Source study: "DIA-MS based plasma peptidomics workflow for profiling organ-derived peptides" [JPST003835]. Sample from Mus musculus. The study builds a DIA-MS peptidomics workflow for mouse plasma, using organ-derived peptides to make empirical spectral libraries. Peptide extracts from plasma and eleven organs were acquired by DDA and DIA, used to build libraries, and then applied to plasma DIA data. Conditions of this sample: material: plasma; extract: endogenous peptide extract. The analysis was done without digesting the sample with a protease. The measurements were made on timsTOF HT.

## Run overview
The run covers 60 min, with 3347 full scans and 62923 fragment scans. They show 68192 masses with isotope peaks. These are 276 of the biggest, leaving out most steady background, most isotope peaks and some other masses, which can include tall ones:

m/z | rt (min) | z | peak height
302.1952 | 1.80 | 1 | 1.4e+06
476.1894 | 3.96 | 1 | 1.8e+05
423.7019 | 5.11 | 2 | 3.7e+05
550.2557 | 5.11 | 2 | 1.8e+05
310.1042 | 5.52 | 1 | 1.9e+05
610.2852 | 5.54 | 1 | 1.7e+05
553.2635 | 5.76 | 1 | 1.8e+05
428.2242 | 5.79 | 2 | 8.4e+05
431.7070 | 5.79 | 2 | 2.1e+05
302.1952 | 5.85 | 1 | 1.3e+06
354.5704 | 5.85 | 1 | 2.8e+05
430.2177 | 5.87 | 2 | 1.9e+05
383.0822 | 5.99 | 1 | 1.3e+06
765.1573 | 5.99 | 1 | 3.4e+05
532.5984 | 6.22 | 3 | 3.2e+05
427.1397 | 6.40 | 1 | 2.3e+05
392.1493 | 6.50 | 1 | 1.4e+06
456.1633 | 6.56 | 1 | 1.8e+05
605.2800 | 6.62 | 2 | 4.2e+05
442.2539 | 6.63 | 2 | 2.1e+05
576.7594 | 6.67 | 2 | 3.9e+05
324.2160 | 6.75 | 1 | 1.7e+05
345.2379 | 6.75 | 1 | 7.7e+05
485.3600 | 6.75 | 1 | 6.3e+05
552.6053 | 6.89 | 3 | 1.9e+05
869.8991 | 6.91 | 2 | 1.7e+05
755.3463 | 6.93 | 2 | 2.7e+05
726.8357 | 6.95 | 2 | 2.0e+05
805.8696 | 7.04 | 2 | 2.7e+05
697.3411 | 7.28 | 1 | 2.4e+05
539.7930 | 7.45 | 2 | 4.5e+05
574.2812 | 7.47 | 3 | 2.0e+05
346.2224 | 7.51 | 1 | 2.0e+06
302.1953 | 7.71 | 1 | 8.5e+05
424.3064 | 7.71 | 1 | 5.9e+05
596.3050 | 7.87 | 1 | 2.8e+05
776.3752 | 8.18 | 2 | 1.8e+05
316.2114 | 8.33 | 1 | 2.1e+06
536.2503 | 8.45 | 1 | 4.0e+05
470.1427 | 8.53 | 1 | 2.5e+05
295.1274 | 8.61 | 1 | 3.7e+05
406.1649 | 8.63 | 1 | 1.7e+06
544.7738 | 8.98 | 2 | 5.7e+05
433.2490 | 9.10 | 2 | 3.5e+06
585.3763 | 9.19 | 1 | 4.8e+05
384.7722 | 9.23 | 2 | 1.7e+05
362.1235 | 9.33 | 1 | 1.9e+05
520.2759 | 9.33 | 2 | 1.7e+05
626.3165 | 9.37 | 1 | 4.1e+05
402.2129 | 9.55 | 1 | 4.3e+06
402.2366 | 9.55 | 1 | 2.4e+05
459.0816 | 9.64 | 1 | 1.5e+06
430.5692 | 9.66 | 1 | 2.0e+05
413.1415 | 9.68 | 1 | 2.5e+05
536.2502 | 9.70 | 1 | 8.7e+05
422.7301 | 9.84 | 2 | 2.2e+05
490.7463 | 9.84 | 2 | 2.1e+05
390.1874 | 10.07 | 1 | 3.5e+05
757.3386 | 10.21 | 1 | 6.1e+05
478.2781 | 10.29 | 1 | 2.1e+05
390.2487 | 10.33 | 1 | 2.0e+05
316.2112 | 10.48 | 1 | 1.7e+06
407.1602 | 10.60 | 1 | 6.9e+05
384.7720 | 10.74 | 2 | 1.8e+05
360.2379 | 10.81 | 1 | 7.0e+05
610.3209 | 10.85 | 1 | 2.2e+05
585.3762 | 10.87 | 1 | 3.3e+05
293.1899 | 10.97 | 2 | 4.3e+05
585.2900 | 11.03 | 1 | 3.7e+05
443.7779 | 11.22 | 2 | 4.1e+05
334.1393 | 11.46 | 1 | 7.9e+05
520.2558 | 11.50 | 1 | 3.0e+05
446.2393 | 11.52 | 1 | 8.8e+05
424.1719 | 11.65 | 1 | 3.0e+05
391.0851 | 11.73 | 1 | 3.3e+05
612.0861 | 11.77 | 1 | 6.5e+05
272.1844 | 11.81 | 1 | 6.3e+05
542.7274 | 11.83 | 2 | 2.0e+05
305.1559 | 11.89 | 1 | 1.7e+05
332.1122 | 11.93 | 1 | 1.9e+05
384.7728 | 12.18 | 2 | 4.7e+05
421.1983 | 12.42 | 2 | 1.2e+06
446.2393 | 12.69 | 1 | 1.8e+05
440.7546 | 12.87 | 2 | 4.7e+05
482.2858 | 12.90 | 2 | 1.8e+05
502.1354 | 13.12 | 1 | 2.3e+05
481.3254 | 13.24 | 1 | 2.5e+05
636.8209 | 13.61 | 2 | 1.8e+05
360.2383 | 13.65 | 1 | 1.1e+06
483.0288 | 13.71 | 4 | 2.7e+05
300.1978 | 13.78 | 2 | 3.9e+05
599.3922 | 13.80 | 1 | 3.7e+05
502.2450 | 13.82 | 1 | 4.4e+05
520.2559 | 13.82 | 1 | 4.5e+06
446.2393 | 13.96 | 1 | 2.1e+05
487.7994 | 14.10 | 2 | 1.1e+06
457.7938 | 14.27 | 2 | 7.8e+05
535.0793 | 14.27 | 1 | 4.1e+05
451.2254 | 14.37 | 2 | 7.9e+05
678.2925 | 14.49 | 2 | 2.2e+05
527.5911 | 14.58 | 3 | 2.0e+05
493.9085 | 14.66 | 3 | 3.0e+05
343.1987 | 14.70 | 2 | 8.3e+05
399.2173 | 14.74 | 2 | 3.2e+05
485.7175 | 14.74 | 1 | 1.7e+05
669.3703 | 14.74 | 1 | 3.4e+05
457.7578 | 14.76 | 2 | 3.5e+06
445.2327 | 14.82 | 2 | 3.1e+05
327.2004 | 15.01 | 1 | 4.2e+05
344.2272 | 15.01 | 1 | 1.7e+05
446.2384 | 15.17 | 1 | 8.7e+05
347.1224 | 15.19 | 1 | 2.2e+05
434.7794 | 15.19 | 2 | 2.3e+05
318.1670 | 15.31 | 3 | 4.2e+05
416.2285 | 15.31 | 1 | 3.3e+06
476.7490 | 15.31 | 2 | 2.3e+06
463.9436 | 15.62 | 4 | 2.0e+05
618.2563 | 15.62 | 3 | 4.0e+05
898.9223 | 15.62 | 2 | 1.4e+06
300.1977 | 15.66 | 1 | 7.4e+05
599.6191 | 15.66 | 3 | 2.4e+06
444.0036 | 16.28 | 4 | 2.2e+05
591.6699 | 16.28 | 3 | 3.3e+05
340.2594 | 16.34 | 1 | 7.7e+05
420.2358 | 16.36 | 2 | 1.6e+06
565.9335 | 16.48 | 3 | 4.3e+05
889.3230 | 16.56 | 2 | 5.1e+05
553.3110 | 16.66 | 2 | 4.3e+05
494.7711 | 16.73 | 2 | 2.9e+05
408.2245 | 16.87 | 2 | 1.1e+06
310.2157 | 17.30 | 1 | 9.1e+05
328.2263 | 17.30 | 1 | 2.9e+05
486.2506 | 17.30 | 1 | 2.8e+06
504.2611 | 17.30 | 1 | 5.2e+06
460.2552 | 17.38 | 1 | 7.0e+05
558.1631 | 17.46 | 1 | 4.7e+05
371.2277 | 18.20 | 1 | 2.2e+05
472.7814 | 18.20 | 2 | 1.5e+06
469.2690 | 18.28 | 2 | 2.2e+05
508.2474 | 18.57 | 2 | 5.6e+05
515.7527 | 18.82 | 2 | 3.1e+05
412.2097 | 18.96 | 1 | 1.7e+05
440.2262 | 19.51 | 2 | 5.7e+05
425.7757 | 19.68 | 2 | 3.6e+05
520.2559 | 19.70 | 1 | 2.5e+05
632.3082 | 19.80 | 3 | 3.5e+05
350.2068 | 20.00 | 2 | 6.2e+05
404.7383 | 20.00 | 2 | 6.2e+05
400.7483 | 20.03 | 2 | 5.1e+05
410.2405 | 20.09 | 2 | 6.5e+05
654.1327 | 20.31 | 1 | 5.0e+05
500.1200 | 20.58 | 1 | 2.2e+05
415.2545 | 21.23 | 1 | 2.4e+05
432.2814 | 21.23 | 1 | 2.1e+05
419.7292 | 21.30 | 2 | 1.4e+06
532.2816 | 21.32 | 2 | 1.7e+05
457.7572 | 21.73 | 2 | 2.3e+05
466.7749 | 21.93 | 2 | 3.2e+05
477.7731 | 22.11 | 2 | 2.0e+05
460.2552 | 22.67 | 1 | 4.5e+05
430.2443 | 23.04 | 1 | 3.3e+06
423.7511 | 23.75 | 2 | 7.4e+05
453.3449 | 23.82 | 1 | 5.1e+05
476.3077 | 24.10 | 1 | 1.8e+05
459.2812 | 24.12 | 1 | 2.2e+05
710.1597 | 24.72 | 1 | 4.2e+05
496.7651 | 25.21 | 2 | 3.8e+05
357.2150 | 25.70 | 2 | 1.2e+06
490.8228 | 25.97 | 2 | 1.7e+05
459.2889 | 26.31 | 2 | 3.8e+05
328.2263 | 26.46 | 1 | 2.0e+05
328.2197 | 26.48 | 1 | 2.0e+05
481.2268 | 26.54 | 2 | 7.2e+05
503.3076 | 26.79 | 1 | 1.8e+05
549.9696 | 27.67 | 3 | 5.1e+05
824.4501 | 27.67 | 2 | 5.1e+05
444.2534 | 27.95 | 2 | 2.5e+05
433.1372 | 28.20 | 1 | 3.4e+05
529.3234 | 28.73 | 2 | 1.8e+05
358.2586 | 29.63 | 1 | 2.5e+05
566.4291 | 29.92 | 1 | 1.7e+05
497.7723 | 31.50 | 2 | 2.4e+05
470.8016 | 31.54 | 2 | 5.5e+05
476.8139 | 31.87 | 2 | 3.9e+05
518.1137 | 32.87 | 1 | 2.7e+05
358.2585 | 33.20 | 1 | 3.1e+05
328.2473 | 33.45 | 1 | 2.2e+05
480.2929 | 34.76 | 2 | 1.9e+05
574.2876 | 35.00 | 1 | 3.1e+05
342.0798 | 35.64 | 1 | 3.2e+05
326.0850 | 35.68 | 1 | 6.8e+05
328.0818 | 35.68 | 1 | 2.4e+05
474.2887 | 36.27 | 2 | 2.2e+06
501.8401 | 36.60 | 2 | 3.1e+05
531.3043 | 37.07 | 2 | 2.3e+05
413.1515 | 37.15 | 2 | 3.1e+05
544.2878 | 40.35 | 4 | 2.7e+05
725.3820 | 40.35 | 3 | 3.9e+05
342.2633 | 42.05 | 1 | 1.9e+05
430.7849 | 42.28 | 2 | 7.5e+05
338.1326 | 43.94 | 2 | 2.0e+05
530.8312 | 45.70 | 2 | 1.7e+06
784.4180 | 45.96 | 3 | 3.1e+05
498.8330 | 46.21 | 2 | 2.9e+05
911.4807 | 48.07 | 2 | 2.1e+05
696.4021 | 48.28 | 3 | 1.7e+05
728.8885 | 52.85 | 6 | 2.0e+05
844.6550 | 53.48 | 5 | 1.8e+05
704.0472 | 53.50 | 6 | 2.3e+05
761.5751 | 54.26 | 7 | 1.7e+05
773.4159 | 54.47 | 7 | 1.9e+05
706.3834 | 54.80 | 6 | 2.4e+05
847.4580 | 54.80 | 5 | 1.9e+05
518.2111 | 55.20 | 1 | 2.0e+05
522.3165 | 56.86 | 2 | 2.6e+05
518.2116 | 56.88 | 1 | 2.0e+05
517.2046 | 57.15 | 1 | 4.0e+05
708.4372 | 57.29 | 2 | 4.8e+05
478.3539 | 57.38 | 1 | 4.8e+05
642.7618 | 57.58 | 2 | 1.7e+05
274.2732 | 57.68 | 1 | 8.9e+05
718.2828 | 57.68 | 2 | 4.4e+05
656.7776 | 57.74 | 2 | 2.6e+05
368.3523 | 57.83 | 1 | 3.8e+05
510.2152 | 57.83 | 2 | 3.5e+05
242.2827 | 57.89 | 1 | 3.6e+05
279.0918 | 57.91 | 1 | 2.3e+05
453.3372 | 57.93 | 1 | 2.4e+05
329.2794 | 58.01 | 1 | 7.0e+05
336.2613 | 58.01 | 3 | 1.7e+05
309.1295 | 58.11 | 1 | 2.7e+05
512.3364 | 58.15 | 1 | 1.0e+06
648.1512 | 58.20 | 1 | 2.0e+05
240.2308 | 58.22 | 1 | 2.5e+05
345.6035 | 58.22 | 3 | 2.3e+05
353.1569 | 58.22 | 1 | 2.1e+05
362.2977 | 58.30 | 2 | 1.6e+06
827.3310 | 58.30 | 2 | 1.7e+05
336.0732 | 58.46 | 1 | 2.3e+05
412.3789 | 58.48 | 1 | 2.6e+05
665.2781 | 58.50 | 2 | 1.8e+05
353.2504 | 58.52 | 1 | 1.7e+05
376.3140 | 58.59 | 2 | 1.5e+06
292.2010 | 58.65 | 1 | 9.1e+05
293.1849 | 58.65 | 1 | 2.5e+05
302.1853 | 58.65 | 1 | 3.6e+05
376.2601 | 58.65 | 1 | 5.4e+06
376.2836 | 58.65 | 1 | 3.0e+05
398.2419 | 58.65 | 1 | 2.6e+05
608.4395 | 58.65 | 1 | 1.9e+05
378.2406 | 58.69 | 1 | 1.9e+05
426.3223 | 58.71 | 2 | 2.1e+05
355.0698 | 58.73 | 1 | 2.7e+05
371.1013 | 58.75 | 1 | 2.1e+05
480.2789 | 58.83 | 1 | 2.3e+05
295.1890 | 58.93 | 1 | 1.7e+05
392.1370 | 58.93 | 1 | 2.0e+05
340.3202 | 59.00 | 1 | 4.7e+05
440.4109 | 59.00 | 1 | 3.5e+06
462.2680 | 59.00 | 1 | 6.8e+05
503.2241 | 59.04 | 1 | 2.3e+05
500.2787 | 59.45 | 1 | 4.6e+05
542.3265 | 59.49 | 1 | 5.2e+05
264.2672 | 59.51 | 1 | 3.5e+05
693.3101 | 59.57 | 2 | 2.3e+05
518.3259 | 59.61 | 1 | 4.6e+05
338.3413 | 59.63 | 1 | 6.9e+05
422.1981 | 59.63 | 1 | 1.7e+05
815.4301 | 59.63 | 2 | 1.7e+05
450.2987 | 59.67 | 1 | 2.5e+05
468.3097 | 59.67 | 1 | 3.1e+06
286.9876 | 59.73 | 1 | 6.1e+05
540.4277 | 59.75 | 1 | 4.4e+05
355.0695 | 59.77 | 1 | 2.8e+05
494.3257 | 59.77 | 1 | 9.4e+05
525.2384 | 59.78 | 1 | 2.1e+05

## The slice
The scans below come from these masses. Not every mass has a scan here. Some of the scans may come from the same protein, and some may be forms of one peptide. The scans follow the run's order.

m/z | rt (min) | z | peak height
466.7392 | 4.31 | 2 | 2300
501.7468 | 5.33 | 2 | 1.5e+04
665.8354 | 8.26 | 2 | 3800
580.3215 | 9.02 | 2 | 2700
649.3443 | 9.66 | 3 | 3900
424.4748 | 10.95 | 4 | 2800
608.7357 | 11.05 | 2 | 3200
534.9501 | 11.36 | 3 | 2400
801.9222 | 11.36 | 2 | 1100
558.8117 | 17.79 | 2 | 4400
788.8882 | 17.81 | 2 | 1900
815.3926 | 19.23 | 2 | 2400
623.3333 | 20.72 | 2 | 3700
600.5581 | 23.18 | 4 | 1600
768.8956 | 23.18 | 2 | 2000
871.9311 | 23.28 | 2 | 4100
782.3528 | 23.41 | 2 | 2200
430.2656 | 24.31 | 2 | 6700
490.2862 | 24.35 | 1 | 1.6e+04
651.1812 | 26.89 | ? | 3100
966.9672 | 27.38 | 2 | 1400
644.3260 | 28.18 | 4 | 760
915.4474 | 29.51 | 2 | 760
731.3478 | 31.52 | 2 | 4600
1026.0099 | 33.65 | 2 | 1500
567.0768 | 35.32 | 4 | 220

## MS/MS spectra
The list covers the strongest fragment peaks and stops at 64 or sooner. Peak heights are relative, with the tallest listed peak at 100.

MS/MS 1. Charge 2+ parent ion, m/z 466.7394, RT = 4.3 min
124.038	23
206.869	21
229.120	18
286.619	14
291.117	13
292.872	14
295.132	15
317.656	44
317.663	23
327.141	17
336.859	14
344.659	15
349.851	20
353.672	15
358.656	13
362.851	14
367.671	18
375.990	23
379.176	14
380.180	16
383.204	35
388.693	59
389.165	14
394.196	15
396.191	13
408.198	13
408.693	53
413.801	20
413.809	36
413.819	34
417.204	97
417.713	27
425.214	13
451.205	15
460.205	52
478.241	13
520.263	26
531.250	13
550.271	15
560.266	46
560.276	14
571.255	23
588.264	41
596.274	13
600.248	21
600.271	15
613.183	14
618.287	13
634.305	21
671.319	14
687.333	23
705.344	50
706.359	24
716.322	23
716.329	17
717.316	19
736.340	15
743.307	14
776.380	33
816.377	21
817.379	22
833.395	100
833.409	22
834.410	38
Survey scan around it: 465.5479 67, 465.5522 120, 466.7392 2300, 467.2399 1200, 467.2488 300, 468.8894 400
Marked peaks:
y(3)	383.204
y(4)	520.263
y(5)	634.305
y(5)^2+	317.656
y(6)	705.344
y(7)	776.380
y(7)^2+	388.693
y(8)	833.395
y(8)^2+	417.204
b(6)	550.271
b(7)	687.333
b(8)^2+	408.198
y(2)-NH3	229.120
y(6)-NH3^2+	344.659
y(7)-NH3^2+	380.180
y(8)-NH3	816.377
y(8)-NH3^2+	408.693
b(5)-NH3	396.191
NHH internal	389.165
ANHH internal	460.205
y(8)-NH3 isotope	817.379
Putative IDs:
  VGAANHHQV (0.99)

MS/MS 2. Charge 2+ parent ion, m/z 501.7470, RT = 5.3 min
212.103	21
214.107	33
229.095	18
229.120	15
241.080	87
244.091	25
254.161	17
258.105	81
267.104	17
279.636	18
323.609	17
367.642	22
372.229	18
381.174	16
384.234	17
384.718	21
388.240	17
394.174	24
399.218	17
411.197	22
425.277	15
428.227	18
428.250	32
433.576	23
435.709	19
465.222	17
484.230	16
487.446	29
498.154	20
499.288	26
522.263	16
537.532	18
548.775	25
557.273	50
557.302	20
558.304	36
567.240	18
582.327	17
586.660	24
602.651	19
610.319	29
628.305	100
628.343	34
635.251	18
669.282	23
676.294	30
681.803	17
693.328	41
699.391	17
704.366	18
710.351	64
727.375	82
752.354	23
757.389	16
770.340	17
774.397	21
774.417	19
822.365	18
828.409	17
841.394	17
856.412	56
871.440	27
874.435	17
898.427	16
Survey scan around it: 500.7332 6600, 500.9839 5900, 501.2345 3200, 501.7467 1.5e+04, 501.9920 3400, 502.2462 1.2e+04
Marked peaks:
y(7)	774.397
b(2)	229.095
b(4)	428.227
b(5)	557.273
b(6)	628.305
b(7)	727.375
b(8)	856.412
y(2)-H2O	258.105
b(4)-NH3	411.197
b(7)-NH3	710.351
KEAV internal	428.250
Putative IDs:
  NNAKEAVEQ (0.99)

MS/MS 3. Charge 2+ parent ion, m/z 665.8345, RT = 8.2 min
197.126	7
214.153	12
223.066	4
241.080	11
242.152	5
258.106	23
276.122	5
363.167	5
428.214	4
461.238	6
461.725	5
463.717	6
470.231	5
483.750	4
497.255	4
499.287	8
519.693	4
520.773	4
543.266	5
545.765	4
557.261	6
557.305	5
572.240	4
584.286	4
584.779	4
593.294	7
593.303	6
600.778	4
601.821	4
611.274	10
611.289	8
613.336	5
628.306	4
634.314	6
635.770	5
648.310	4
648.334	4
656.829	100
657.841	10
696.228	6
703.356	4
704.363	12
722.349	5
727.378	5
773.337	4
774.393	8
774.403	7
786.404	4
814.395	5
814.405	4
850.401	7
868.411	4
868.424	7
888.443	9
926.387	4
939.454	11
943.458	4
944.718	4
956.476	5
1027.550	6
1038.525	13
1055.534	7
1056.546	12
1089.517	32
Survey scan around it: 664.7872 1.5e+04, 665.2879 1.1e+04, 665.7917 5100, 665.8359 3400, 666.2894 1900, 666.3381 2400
Compared with scan 2, this peptide measures about 328.18 Da heavier. The peaks in common include that scan's y(7). Shifted by that mass: that scan's b(2) to 557.261 (b(5) here), b(6) to 956.476 (b(9) here), b(7) to 1055.534 (b(10) here).
Marked peaks:
y(2)	276.122
y(6)	703.356
y(7)	774.403
y(8)	888.443
y(10)	1089.517
b(2)	242.152
b(5)	557.261
b(6)	628.306
b(9)	956.476
b(10)	1055.534
y(2)-H2O	258.106
y(4)-H2O	428.214
y(11)-NH3^2+	593.294
b(6)-NH3	611.274
b(8)-NH3	868.411
b(9)-NH3	939.454
b(9)-NH3^2+	470.231
b(10)-NH3	1038.525
b(11)-NH3^2+	584.286
a(2)	214.153
a(10)	1027.550
precursor-H2O^2+	656.829
Putative IDs:
  QLSNNAKEAVEQ (0.99)

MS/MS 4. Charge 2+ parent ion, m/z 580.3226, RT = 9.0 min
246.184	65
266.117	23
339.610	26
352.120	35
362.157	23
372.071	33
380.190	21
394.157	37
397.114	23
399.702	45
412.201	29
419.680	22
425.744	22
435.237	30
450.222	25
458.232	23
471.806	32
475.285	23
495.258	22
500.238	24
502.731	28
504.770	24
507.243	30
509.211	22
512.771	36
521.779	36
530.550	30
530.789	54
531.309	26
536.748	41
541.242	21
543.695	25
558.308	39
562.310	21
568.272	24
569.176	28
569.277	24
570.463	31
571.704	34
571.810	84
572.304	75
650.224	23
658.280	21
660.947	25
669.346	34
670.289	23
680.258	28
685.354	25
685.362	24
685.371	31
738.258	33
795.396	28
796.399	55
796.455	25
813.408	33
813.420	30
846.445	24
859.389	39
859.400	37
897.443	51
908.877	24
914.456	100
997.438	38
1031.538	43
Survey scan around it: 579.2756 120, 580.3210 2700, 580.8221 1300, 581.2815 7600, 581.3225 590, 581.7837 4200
Marked peaks:
y(2)	246.184
y(4)	475.285
y(7)	846.445
y(9)	1031.538
b(6)	685.354
b(7)	813.408
b(8)	914.456
b(9)^2+	521.779
b(7)-H2O	795.396
b(8)-NH3	897.443
b(9)-H2O^2+	512.771
precursor-NH3^2+	571.810
EELQ internal	500.238
Putative IDs:
  KNAEELQTKV (0.98)

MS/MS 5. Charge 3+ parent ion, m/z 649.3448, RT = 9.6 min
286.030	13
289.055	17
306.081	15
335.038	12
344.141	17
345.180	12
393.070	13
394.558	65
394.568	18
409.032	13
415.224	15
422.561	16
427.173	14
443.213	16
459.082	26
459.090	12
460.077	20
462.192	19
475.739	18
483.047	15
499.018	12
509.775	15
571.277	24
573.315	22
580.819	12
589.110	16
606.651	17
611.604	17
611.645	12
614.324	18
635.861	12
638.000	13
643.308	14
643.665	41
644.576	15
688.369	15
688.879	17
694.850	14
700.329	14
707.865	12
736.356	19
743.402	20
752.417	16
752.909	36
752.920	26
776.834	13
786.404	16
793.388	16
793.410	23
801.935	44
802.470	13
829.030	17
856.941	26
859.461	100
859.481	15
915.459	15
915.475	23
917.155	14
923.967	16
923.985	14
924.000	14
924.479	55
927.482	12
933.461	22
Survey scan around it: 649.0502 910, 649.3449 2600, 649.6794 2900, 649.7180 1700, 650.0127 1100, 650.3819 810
Marked peaks:
y(9)	933.461
y(11)^2+	580.819
y(13)^2+	688.369
y(14)^2+	752.417
y(15)^2+	801.935
y(16)^2+	859.461
y(17)^2+	923.985
b(3)	344.141
b(4)	443.213
b(5)	571.277
b(7)	786.404
b(13)^2+	707.865
b(16)^2+	856.941
y(3)-NH3	345.180
y(9)-H2O	915.459
y(12)-H2O^2+	635.861
y(14)-H2O^2+	743.402
precursor-NH3^3+	643.665
y(14)^2+ isotope	752.920
Putative IDs:
  VEDVQSKVKGNTEGLQKS (0.99)

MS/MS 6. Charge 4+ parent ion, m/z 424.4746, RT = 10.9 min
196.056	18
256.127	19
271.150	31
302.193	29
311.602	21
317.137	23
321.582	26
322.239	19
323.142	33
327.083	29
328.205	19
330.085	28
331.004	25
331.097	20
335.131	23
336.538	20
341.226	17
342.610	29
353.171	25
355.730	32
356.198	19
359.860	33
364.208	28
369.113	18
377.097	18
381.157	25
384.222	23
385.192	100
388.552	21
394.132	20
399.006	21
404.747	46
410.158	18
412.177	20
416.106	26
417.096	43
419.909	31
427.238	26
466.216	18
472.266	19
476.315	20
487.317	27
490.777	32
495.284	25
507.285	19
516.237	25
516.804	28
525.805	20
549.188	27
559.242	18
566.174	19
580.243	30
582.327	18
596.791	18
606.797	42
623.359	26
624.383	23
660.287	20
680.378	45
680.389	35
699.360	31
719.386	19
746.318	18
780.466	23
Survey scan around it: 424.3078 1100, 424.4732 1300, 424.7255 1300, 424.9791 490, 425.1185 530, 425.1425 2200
Marked peaks:
y(5)	623.359
y(6)	680.389
y(7)^2+	404.747
y(9)^2+	525.805
b(2)	271.150
b(3)	385.192
b(4)	516.237
b(5)^2+	323.142
y(3)-NH3	356.198
y(9)-H2O^2+	516.804
b(10)-NH3^2+	596.791
Putative IDs:
  NRNMEELKGHLTPR (0.99)

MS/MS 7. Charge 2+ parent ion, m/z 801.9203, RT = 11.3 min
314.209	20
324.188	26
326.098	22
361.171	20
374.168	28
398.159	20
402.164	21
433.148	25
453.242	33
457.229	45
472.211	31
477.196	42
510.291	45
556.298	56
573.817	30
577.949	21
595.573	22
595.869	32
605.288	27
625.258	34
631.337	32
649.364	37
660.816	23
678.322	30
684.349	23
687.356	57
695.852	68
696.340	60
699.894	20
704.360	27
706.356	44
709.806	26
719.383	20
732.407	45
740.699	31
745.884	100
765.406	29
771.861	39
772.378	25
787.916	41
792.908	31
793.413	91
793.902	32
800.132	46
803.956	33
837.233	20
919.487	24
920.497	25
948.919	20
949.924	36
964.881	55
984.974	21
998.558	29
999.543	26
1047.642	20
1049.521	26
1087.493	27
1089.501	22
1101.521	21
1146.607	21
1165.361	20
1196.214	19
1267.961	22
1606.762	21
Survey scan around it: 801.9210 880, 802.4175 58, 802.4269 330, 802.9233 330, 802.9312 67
Marked peaks:
y(5)	477.196
y(6)	605.288
y(7)	704.360
y(9)	919.487
y(11)	1146.607
y(11)^2+	573.817
y(13)^2+	695.852
b(4)	457.229
b(5)	556.298
b(6)	684.349
b(9)	998.558
b(12)^2+	649.364
b(13)^2+	699.894
y(4)-H2O	402.164
b(3)-H2O	324.188
a(3)	314.209
precursor-H2O^2+	792.908
precursor-NH3^2+	793.413
y(9) isotope	920.497
Putative IDs:
  LVEDVQSKVKGNTEG (0.99)

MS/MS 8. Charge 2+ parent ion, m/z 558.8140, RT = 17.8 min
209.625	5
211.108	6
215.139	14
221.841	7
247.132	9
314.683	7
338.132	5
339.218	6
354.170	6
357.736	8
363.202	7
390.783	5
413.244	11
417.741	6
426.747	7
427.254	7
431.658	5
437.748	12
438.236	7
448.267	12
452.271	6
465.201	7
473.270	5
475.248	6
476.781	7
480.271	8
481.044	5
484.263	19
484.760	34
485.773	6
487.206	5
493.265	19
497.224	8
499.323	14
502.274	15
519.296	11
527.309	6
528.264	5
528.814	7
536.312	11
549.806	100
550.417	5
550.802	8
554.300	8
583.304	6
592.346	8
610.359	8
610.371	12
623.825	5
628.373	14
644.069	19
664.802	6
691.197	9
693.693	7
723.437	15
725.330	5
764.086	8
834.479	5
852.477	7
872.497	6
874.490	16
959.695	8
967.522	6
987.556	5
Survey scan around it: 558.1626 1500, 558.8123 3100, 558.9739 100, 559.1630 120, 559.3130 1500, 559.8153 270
Marked peaks:
y(2)	247.132
y(7)	874.490
y(7)^2+	437.748
y(8)	987.556
b(4)	499.323
b(5)	628.373
b(5)^2+	314.683
b(8)^2+	493.265
y(8)-NH3^2+	485.773
b(5)-H2O	610.359
b(6)-H2O	723.437
b(7)-H2O	852.477
b(7)-H2O^2+	426.747
b(8)-H2O	967.522
b(8)-H2O^2+	484.263
a(2)	215.139
precursor-H2O^2+	549.806
ELED internal	487.206
Putative IDs:
  EIKKELEDL (0.99)

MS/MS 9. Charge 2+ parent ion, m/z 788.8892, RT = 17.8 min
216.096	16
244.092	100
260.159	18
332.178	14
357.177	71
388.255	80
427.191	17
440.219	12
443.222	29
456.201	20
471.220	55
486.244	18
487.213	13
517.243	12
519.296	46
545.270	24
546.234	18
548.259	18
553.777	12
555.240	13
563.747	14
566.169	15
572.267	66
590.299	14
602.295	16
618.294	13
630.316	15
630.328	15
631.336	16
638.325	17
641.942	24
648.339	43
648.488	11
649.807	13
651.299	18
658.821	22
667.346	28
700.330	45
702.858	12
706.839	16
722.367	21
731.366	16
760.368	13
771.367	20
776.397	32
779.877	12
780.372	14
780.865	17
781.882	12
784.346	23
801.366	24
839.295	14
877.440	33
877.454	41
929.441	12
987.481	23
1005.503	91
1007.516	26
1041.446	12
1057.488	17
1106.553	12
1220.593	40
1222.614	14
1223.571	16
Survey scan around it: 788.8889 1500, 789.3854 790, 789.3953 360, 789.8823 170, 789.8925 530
Marked peaks:
y(2)	260.159
y(3)	388.255
y(4)	519.296
y(5)	648.339
y(6)	776.397
y(7)	877.440
y(8)	1005.503
y(9)	1106.553
y(9)^2+	553.777
y(10)	1220.593
y(11)^2+	667.346
y(12)^2+	731.366
b(2)	244.092
b(3)	357.177
b(4)	471.220
b(5)	572.267
b(6)	700.330
b(7)	801.366
b(8)	929.441
y(5)-H2O	630.328
y(8)-H2O	987.481
y(9)-NH3^2+	545.270
y(10)-NH3^2+	602.295
y(11)-NH3^2+	658.821
y(12)-H2O^2+	722.367
b(5)-NH3	555.240
b(7)-NH3	784.346
b(9)-NH3	1041.446
b(12)-H2O^2+	706.839
a(2)	216.096
a(4)	443.222
precursor-H2O^2+	779.877
precursor-NH3^2+	780.372
QTQE internal	487.213
QEMK internal	517.243
Putative IDs:
  DQINTQTQEMKLQ (0.99)

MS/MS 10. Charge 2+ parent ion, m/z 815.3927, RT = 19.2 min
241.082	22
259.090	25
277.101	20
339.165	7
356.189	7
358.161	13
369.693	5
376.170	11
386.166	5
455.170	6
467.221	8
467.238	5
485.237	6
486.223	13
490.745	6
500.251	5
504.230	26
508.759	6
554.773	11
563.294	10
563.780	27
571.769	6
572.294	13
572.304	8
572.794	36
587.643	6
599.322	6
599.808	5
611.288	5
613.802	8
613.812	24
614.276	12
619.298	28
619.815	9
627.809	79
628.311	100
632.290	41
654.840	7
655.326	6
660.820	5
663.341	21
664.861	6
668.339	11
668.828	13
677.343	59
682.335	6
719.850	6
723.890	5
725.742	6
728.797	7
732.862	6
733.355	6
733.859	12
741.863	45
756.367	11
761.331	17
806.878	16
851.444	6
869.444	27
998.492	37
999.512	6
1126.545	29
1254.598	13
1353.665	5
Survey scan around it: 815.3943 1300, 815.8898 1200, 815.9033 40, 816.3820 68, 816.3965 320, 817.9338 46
Marked peaks:
y(2)	277.101
y(3)	376.170
y(4)	504.230
y(5)	632.290
y(6)	761.331
b(3)	358.161
b(5)	628.311
b(6)	756.367
b(7)	869.444
b(8)	998.492
b(9)	1126.545
b(9)^2+	563.780
b(10)	1254.598
b(10)^2+	627.809
b(11)	1353.665
b(11)^2+	677.343
b(12)^2+	741.863
y(2)-H2O	259.090
y(4)-H2O	486.223
y(5)-H2O	614.276
b(4)-NH3	455.170
b(5)-NH3	611.288
b(7)-H2O	851.444
b(8)-H2O^2+	490.745
b(9)-H2O^2+	554.773
b(10)-NH3^2+	619.298
b(11)-H2O^2+	668.339
b(11)-NH3^2+	668.828
b(12)-H2O^2+	732.862
b(12)-NH3^2+	733.355
precursor-NH3^2+	806.878
EQQ internal	386.166
EQQV internal	485.237
Putative IDs:
  EDLNRQLEQQVEE (0.99)

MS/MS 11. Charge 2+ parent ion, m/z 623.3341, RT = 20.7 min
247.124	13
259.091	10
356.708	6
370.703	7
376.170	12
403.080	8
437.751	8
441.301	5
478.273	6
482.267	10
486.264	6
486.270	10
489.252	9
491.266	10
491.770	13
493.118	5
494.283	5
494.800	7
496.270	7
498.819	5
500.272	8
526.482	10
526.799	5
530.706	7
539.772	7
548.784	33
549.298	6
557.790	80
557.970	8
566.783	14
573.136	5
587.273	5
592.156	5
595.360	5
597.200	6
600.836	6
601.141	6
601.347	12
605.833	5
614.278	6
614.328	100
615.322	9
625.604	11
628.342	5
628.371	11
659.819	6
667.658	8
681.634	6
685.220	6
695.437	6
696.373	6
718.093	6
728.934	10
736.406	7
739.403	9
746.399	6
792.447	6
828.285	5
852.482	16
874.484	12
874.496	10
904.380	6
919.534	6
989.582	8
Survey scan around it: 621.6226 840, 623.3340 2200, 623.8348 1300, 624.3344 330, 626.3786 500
Relative to scan 8, the neutral mass is about 129.04 Da heavier. Recurring here: that scan's y(2), y(7) and y(7)^2+. Moved by the same mass, divided by the ion's charge: scan 8's b(4) to 628.371 (b(5) here), b(8)^2+ to 557.790 (b(9)^2+ here).
Marked peaks:
y(2)	247.124
y(3)	376.170
y(4)	489.252
y(6)	746.399
y(7)	874.484
y(7)^2+	437.751
y(8)^2+	494.283
b(2)	259.091
b(4)	500.272
b(5)	628.371
b(9)^2+	557.790
b(4)-H2O	482.267
b(6)-H2O	739.403
b(7)-H2O	852.482
b(8)-H2O^2+	491.266
b(9)-H2O^2+	548.784
precursor-H2O^2+	614.328
Putative IDs:
  EEIKKELEDL (0.99)

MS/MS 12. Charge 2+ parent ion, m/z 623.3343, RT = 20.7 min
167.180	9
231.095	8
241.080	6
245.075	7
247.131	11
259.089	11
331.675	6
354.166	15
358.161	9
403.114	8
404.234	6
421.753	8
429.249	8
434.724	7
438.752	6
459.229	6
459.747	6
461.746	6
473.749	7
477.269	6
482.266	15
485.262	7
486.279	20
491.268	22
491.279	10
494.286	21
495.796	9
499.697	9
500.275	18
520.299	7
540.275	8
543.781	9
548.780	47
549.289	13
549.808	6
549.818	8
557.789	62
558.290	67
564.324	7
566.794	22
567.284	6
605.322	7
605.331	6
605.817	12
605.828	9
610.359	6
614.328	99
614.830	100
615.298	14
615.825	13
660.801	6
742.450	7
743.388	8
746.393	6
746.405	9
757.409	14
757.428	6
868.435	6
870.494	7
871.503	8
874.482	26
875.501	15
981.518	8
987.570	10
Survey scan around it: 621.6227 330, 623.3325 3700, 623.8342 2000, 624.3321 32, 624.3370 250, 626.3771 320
The same precursor as scan 11 and at about the same time. The peaks in common include that scan's b(2), b(4), b(9)^2+, y(2), y(6), y(7) and y(8)^2+.
Marked peaks:
y(2)	247.131
y(6)	746.393
y(7)	874.482
y(8)	987.570
y(8)^2+	494.286
b(2)	259.089
b(4)	500.275
b(6)	757.409
b(7)	870.494
b(9)^2+	557.789
y(3)-H2O	358.161
y(9)-H2O^2+	549.808
b(2)-H2O	241.080
b(3)-H2O	354.166
b(4)-H2O	482.266
b(5)-H2O	610.359
b(8)-H2O	981.518
b(8)-H2O^2+	491.268
b(9)-H2O^2+	548.780
a(2)	231.095
precursor-H2O^2+	614.328
precursor-NH3^2+	614.830
ED internal	245.075
b(9)^2+ isotope	558.290
b(7) isotope	871.503
Putative IDs:
  EEIKKELEDL (0.99)

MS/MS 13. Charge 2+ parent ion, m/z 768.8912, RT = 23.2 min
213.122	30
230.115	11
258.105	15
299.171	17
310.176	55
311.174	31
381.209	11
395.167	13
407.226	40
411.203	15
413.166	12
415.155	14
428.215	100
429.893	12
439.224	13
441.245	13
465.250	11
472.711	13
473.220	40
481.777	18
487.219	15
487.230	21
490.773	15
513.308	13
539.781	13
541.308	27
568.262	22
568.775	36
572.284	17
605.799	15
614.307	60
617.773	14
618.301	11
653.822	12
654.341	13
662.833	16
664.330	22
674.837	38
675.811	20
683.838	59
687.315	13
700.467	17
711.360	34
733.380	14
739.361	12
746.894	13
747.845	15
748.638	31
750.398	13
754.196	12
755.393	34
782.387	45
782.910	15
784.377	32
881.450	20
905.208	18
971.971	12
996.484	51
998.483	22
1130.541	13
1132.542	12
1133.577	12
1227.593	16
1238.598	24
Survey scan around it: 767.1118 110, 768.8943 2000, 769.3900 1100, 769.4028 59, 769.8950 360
Marked peaks:
y(2)	213.122
y(3)	310.176
y(4)	407.226
y(8)	782.387
y(9)	881.450
y(10)	996.484
y(12)	1238.598
y(13)^2+	683.838
y(14)^2+	733.380
b(3)	299.171
b(4)	428.215
b(5)	541.308
b(7)	755.393
b(11)	1130.541
b(12)	1227.593
b(12)^2+	614.307
b(13)^2+	662.833
b(14)^2+	711.360
y(13)-H2O^2+	674.837
b(12)-NH3^2+	605.799
b(13)-H2O^2+	653.822
Putative IDs:
  AVQELDVKCSGPPPP (0.99)

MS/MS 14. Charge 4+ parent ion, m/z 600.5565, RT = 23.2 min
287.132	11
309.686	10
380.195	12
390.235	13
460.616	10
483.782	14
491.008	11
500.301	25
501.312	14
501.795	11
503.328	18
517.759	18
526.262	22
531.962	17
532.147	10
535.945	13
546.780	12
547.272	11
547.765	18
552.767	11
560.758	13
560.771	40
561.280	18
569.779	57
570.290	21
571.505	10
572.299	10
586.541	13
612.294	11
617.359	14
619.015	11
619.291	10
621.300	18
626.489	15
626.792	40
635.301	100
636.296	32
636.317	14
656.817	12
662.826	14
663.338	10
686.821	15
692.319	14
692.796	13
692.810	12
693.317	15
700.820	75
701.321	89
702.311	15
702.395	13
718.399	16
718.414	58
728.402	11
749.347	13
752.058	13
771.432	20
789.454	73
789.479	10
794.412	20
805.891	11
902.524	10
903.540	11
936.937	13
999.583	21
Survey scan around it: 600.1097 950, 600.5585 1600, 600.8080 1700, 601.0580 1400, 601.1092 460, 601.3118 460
Marked peaks:
y(3)	390.235
y(4)	503.328
y(5)	617.359
y(6)	718.414
y(7)	789.454
y(8)	902.524
y(9)	999.583
y(9)^2+	500.301
b(9)^2+	526.262
b(10)^2+	569.779
b(10)^3+	380.195
b(11)^2+	635.301
b(12)^2+	700.820
b(13)^2+	749.347
b(14)^2+	805.891
b(15)^3+	561.280
y(7)-H2O	771.432
b(10)-H2O^2+	560.771
b(11)-NH3^2+	626.792
b(12)^2+ isotope	701.321
Putative IDs:
  KENVDNLHTSMMPLATNLKDK (0.99)

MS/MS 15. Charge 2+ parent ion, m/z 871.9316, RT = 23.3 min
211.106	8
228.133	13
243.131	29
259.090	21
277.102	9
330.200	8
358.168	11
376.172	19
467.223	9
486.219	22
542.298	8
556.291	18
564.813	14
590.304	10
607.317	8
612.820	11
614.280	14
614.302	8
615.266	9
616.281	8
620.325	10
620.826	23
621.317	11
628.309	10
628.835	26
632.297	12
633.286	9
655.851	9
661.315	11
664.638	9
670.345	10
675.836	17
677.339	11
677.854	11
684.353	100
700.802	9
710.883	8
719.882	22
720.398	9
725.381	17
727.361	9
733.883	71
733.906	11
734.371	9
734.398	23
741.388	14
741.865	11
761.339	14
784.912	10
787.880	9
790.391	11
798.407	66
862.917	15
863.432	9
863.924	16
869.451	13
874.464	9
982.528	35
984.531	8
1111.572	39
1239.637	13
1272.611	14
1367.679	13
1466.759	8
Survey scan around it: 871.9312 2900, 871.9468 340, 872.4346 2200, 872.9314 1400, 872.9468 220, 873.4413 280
Compared with scan 10, the neutral mass is about 113.08 Da heavier. Shared peaks include that scan's y(2), y(3), y(5) and y(6). Shifted by that mass: scan 10's b(5) to 741.388 (b(6) here), b(6) to 869.451 (b(7) here), b(7) to 982.528 (b(8) here), b(8) to 1111.572 (b(9) here), b(9) to 1239.637 (b(10) here).
Marked peaks:
y(2)	277.102
y(3)	376.172
y(5)	632.297
y(6)	761.339
y(10)	1272.611
b(2)	243.131
b(6)	741.388
b(7)	869.451
b(8)	982.528
b(9)	1111.572
b(9)^2+	556.291
b(10)	1239.637
b(10)^2+	620.325
b(11)	1367.679
b(11)^2+	684.353
b(12)	1466.759
b(12)^2+	733.883
b(13)^2+	798.407
y(2)-H2O	259.090
y(4)-H2O	486.219
y(5)-H2O	614.280
y(5)-NH3	615.266
y(10)-NH3^2+	628.309
y(12)-H2O^2+	741.865
b(11)-NH3^2+	675.836
b(12)-NH3^2+	725.381
precursor-H2O^2+	862.917
precursor-NH3^2+	863.432
LN internal	228.133
Putative IDs:
  LEDLNRQLEQQVEE (0.99)

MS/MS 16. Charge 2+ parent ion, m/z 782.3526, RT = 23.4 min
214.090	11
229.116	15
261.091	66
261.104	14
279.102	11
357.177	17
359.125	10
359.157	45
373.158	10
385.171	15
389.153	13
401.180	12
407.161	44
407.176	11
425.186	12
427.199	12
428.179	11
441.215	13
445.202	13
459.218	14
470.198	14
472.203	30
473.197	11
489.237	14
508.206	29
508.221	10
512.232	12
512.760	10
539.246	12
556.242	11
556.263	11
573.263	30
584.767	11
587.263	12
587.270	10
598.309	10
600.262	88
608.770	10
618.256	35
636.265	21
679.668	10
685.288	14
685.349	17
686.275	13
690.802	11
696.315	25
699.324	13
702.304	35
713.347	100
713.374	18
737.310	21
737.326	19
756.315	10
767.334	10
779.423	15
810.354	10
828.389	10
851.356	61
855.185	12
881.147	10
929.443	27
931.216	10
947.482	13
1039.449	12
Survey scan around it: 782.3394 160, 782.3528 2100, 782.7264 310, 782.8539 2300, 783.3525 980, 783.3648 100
Marked peaks:
y(2)	279.102
y(3)	407.161
y(4)	508.206
y(5)	636.265
y(6)	737.310
y(7)	851.356
b(2)	229.116
b(3)	357.177
b(4)	472.203
b(5)	600.262
b(6)	713.347
y(2)-H2O	261.091
y(3)-H2O	389.153
y(5)-H2O	618.256
b(6)-NH3	696.315
b(7)-NH3	810.354
a(6)	685.349
TQE internal	359.157
NTQT internal	445.202
TQTQ internal	459.218
Putative IDs:
  DLQDQINTQTQEM (0.99)

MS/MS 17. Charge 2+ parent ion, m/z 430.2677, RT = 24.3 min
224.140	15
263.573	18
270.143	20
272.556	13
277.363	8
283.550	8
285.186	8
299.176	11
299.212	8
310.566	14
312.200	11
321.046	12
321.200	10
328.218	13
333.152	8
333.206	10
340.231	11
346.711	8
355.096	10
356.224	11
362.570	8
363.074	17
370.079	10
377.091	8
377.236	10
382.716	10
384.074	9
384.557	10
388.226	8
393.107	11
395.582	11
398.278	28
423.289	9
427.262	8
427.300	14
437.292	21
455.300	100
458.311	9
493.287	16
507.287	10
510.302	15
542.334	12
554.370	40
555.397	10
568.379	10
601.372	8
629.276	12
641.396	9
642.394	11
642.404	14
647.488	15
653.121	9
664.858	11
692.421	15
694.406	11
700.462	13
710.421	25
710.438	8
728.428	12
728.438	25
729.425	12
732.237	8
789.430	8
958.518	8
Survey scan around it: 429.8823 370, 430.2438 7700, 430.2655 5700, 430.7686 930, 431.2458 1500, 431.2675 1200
Marked peaks:
b(3)	299.212
b(4)	356.224
b(5)	455.300
b(6)	554.370
b(7)	641.396
b(7)^2+	321.200
b(8)	728.428
b(5)-H2O	437.292
b(7)-H2O^2+	312.200
b(8)-H2O	710.421
a(5)	427.300
Putative IDs:
  KGLGVVSSI (0.85)
  another sequence or form (0.15)

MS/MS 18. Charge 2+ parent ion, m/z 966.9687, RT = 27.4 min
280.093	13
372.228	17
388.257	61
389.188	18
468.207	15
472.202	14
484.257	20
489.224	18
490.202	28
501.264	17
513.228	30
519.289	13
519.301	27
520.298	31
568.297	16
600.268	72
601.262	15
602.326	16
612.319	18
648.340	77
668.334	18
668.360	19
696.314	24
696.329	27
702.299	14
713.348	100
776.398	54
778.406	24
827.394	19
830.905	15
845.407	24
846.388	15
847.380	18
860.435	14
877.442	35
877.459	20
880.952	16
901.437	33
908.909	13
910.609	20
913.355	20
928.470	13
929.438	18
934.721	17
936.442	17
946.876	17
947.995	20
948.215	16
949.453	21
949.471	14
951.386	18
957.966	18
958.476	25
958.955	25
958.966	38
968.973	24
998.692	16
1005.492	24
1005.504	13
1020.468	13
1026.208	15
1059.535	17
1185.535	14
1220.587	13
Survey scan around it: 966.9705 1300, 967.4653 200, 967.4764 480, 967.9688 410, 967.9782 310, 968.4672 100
Compared with scan 9, the neutral mass is about 356.16 Da heavier. Recurring here: that scan's y(3), y(4), y(5), y(6), y(7), y(8) and y(10). Moved by the same mass: scan 9's b(3) to 713.348 (b(6) here), b(4) to 827.394 (b(7) here).
Marked peaks:
y(3)	388.257
y(4)	519.301
y(5)	648.340
y(6)	776.398
y(7)	877.442
y(8)	1005.504
y(10)	1220.587
b(4)	472.202
b(5)	600.268
b(6)	713.348
b(7)	827.394
y(7)-NH3	860.435
b(6)-NH3	696.314
precursor-H2O^2+	957.966
precursor-NH3^2+	958.476
EMK internal	389.188
Putative IDs:
  DLQDQINTQTQEMKLQ (0.99)

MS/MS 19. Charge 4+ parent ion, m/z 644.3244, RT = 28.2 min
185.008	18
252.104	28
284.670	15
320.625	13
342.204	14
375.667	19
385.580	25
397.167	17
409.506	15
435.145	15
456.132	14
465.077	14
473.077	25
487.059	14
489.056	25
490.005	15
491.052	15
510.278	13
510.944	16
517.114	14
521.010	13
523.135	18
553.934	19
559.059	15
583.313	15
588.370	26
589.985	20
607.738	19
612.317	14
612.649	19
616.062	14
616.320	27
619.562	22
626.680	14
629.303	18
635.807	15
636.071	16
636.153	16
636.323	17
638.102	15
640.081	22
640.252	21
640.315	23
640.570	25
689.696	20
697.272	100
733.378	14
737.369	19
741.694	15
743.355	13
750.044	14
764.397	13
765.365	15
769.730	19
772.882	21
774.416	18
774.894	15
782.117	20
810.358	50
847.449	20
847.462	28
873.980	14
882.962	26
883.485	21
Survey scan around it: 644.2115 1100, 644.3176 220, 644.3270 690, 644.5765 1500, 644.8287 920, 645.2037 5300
Marked peaks:
y(5)	588.370
y(14)^2+	847.449
y(15)^2+	882.962
y(16)^3+	626.680
b(2)	252.104
b(5)	640.252
b(5)^2+	320.625
b(6)	697.272
b(7)	810.358
b(19)^3+	743.355
y(15)-H2O^2+	873.980
b(7)-NH3^2+	397.167
precursor-NH3^4+	640.081
Putative IDs:
  NHQMEGLAFQMKKNAEELQTKV (0.90)

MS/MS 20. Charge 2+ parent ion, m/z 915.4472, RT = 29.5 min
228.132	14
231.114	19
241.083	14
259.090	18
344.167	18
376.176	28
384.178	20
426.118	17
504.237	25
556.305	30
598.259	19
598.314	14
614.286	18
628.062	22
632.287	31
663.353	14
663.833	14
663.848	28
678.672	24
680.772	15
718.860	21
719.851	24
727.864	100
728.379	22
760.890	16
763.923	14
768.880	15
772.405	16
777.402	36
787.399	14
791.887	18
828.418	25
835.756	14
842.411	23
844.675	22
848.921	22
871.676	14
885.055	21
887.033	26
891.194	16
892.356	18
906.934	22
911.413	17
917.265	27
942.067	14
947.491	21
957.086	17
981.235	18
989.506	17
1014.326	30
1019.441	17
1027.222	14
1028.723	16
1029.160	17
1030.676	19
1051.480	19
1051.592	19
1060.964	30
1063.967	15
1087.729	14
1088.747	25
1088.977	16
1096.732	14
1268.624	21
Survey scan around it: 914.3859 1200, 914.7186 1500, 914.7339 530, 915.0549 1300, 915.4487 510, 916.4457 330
Relative to scan 15, this peptide measures about 87.03 Da heavier. The peaks in common include scan 15's y(3) and y(5). Moved by the same mass, divided by the ion's charge: scan 15's b(6) to 828.418 (b(7) here), b(10)^2+ to 663.833 (b(11)^2+ here), b(11)^2+ to 727.864 (b(12)^2+ here), b(12)^2+ to 777.402 (b(13)^2+ here).
Marked peaks:
y(3)	376.176
y(4)	504.237
y(5)	632.287
b(7)	828.418
b(11)^2+	663.833
b(12)^2+	727.864
b(13)^2+	777.402
y(2)-H2O	259.090
y(5)-H2O	614.286
b(12)-H2O^2+	718.860
b(13)-NH3^2+	768.880
precursor-NH3^2+	906.934
Putative IDs:
  SLEDLNRQLEQQVEE (0.90)

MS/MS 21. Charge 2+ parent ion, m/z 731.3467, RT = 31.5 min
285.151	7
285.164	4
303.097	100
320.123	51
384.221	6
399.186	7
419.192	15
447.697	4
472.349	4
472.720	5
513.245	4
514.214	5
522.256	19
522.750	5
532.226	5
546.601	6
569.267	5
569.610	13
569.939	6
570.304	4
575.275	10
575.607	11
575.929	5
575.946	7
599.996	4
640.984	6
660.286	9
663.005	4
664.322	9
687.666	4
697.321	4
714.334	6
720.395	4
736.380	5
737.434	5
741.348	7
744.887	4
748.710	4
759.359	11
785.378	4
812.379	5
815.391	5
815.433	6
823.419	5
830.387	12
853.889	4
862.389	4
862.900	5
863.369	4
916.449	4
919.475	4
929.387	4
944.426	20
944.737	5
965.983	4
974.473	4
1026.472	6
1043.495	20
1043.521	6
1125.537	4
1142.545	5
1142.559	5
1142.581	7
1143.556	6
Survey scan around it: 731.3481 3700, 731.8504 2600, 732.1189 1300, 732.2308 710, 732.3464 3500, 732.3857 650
Marked peaks:
y(2)	320.123
y(3)	419.192
b(5)	532.226
b(6)	660.286
b(7)	759.359
b(8)	830.387
b(9)	944.426
b(10)	1043.495
b(11)	1142.559
y(7)-NH3	785.378
b(4)-H2O	399.186
b(5)-H2O	514.214
b(7)-H2O	741.348
b(8)-H2O	812.379
b(10)-NH3	1026.472
b(11)-NH3	1125.537
VANV internal	384.221
b(11) isotope	1143.556
Putative IDs:
  EVTSDQVANVVWD (0.99)

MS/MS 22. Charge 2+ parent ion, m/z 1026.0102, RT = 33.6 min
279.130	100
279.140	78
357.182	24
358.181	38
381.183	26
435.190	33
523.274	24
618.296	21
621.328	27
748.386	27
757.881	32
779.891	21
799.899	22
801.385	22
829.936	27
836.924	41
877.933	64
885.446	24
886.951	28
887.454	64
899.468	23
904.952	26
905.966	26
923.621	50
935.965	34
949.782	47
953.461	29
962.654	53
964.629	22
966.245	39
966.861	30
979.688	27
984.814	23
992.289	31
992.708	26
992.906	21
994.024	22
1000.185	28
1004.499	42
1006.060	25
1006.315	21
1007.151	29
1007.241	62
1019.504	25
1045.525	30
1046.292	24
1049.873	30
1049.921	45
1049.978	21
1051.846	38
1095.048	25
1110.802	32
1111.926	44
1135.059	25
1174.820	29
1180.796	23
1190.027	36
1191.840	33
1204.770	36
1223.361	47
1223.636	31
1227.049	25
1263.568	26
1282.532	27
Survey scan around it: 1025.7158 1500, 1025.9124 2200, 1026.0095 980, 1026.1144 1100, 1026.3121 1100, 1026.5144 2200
Marked peaks:
y(2)	279.130
y(5)	621.328
b(3)	357.182
b(7)	801.385
b(13)^2+	779.891
b(15)^2+	886.951
b(15)-H2O^2+	877.933
Putative IDs:
  DQINTQTQEMKLQLTPY (0.90)

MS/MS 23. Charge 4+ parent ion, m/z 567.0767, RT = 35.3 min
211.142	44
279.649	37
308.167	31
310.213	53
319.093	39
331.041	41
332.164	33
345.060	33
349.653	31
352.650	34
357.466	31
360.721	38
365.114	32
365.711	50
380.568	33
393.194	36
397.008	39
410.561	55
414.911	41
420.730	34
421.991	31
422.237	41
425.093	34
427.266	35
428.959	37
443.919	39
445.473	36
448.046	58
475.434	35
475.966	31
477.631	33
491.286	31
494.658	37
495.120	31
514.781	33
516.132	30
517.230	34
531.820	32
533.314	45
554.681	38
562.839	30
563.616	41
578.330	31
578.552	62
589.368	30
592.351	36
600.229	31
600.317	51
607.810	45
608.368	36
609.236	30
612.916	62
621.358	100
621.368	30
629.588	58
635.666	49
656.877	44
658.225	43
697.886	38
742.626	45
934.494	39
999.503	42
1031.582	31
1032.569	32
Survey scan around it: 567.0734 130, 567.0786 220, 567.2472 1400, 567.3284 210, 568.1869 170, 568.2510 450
Marked peaks:
y(5)	589.368
y(9)	1031.582
y(11)^2+	621.358
y(12)^2+	656.877
b(7)^2+	420.730
Putative IDs:
  IDQLQKNLAPLVEDVQSKVK (0.90)

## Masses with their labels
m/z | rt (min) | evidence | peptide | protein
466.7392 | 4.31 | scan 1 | VGAANHHQV | Tspan31
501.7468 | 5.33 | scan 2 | NNAKEAVEQ | Apoa4
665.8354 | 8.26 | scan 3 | QLSNNAKEAVEQ | Apoa4
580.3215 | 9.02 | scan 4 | KNAEELQTKV | Apoa4
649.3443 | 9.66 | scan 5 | VEDVQSKVKGNTEGLQKS | Apoa4
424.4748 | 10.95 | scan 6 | NRNMEELKGHLTPR | Apoa4
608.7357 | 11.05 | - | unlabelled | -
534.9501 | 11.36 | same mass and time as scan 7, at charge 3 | LVEDVQSKVKGNTEG | Apoa4
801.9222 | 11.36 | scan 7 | LVEDVQSKVKGNTEG | Apoa4
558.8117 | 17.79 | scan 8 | EIKKELEDL | Apoa4
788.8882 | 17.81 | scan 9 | DQINTQTQEMKLQ | Apoa4
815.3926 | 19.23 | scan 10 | EDLNRQLEQQVEE | Apoa4
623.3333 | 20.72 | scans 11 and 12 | EEIKKELEDL | Apoa4
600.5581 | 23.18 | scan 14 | KENVDNLHTSMMPLATNLKDK | Apoa4
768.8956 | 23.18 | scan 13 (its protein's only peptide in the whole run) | AVQELDVKCSGPPPP | Ig-like domain-containing protein (Q9DCD9) (rests on one peptide)
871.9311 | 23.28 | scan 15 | LEDLNRQLEQQVEE | Apoa4
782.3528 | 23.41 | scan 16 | DLQDQINTQTQEM | Apoa4
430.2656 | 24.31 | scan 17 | KGLGVVSSI | Tspan31
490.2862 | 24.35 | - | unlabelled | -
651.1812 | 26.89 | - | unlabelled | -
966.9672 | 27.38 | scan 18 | DLQDQINTQTQEMKLQ | Apoa4
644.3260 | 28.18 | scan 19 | NHQMEGLAFQMKKNAEELQTKV | Apoa4
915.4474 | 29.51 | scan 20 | SLEDLNRQLEQQVEE | Apoa4
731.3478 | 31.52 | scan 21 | EVTSDQVANVVWD | Apoa4
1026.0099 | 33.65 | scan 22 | DQINTQTQEMKLQLTPY | Apoa4
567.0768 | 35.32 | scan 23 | IDQLQKNLAPLVEDVQSKVK | Apoa4

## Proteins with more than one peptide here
- Scans 1 and 17: 2 peptides of Tetraspanin-31 (Tspan31, Q9CQ88). These scans cover residues 35-43 and 65-73 of its 210 residues.
- Scans 2, 3, 4, 5, 6, 7, 8, 9, 10, 11, 12, 14, 15, 16, 18, 19, 20, 21, 22 and 23: 19 peptides of Apolipoprotein A-IV (Apoa4, P06728). These scans cover residues 21-33, 37-48, 100-109, 141-160, 169-189, 191-204, 235-256 and 260-302 of its 395 residues.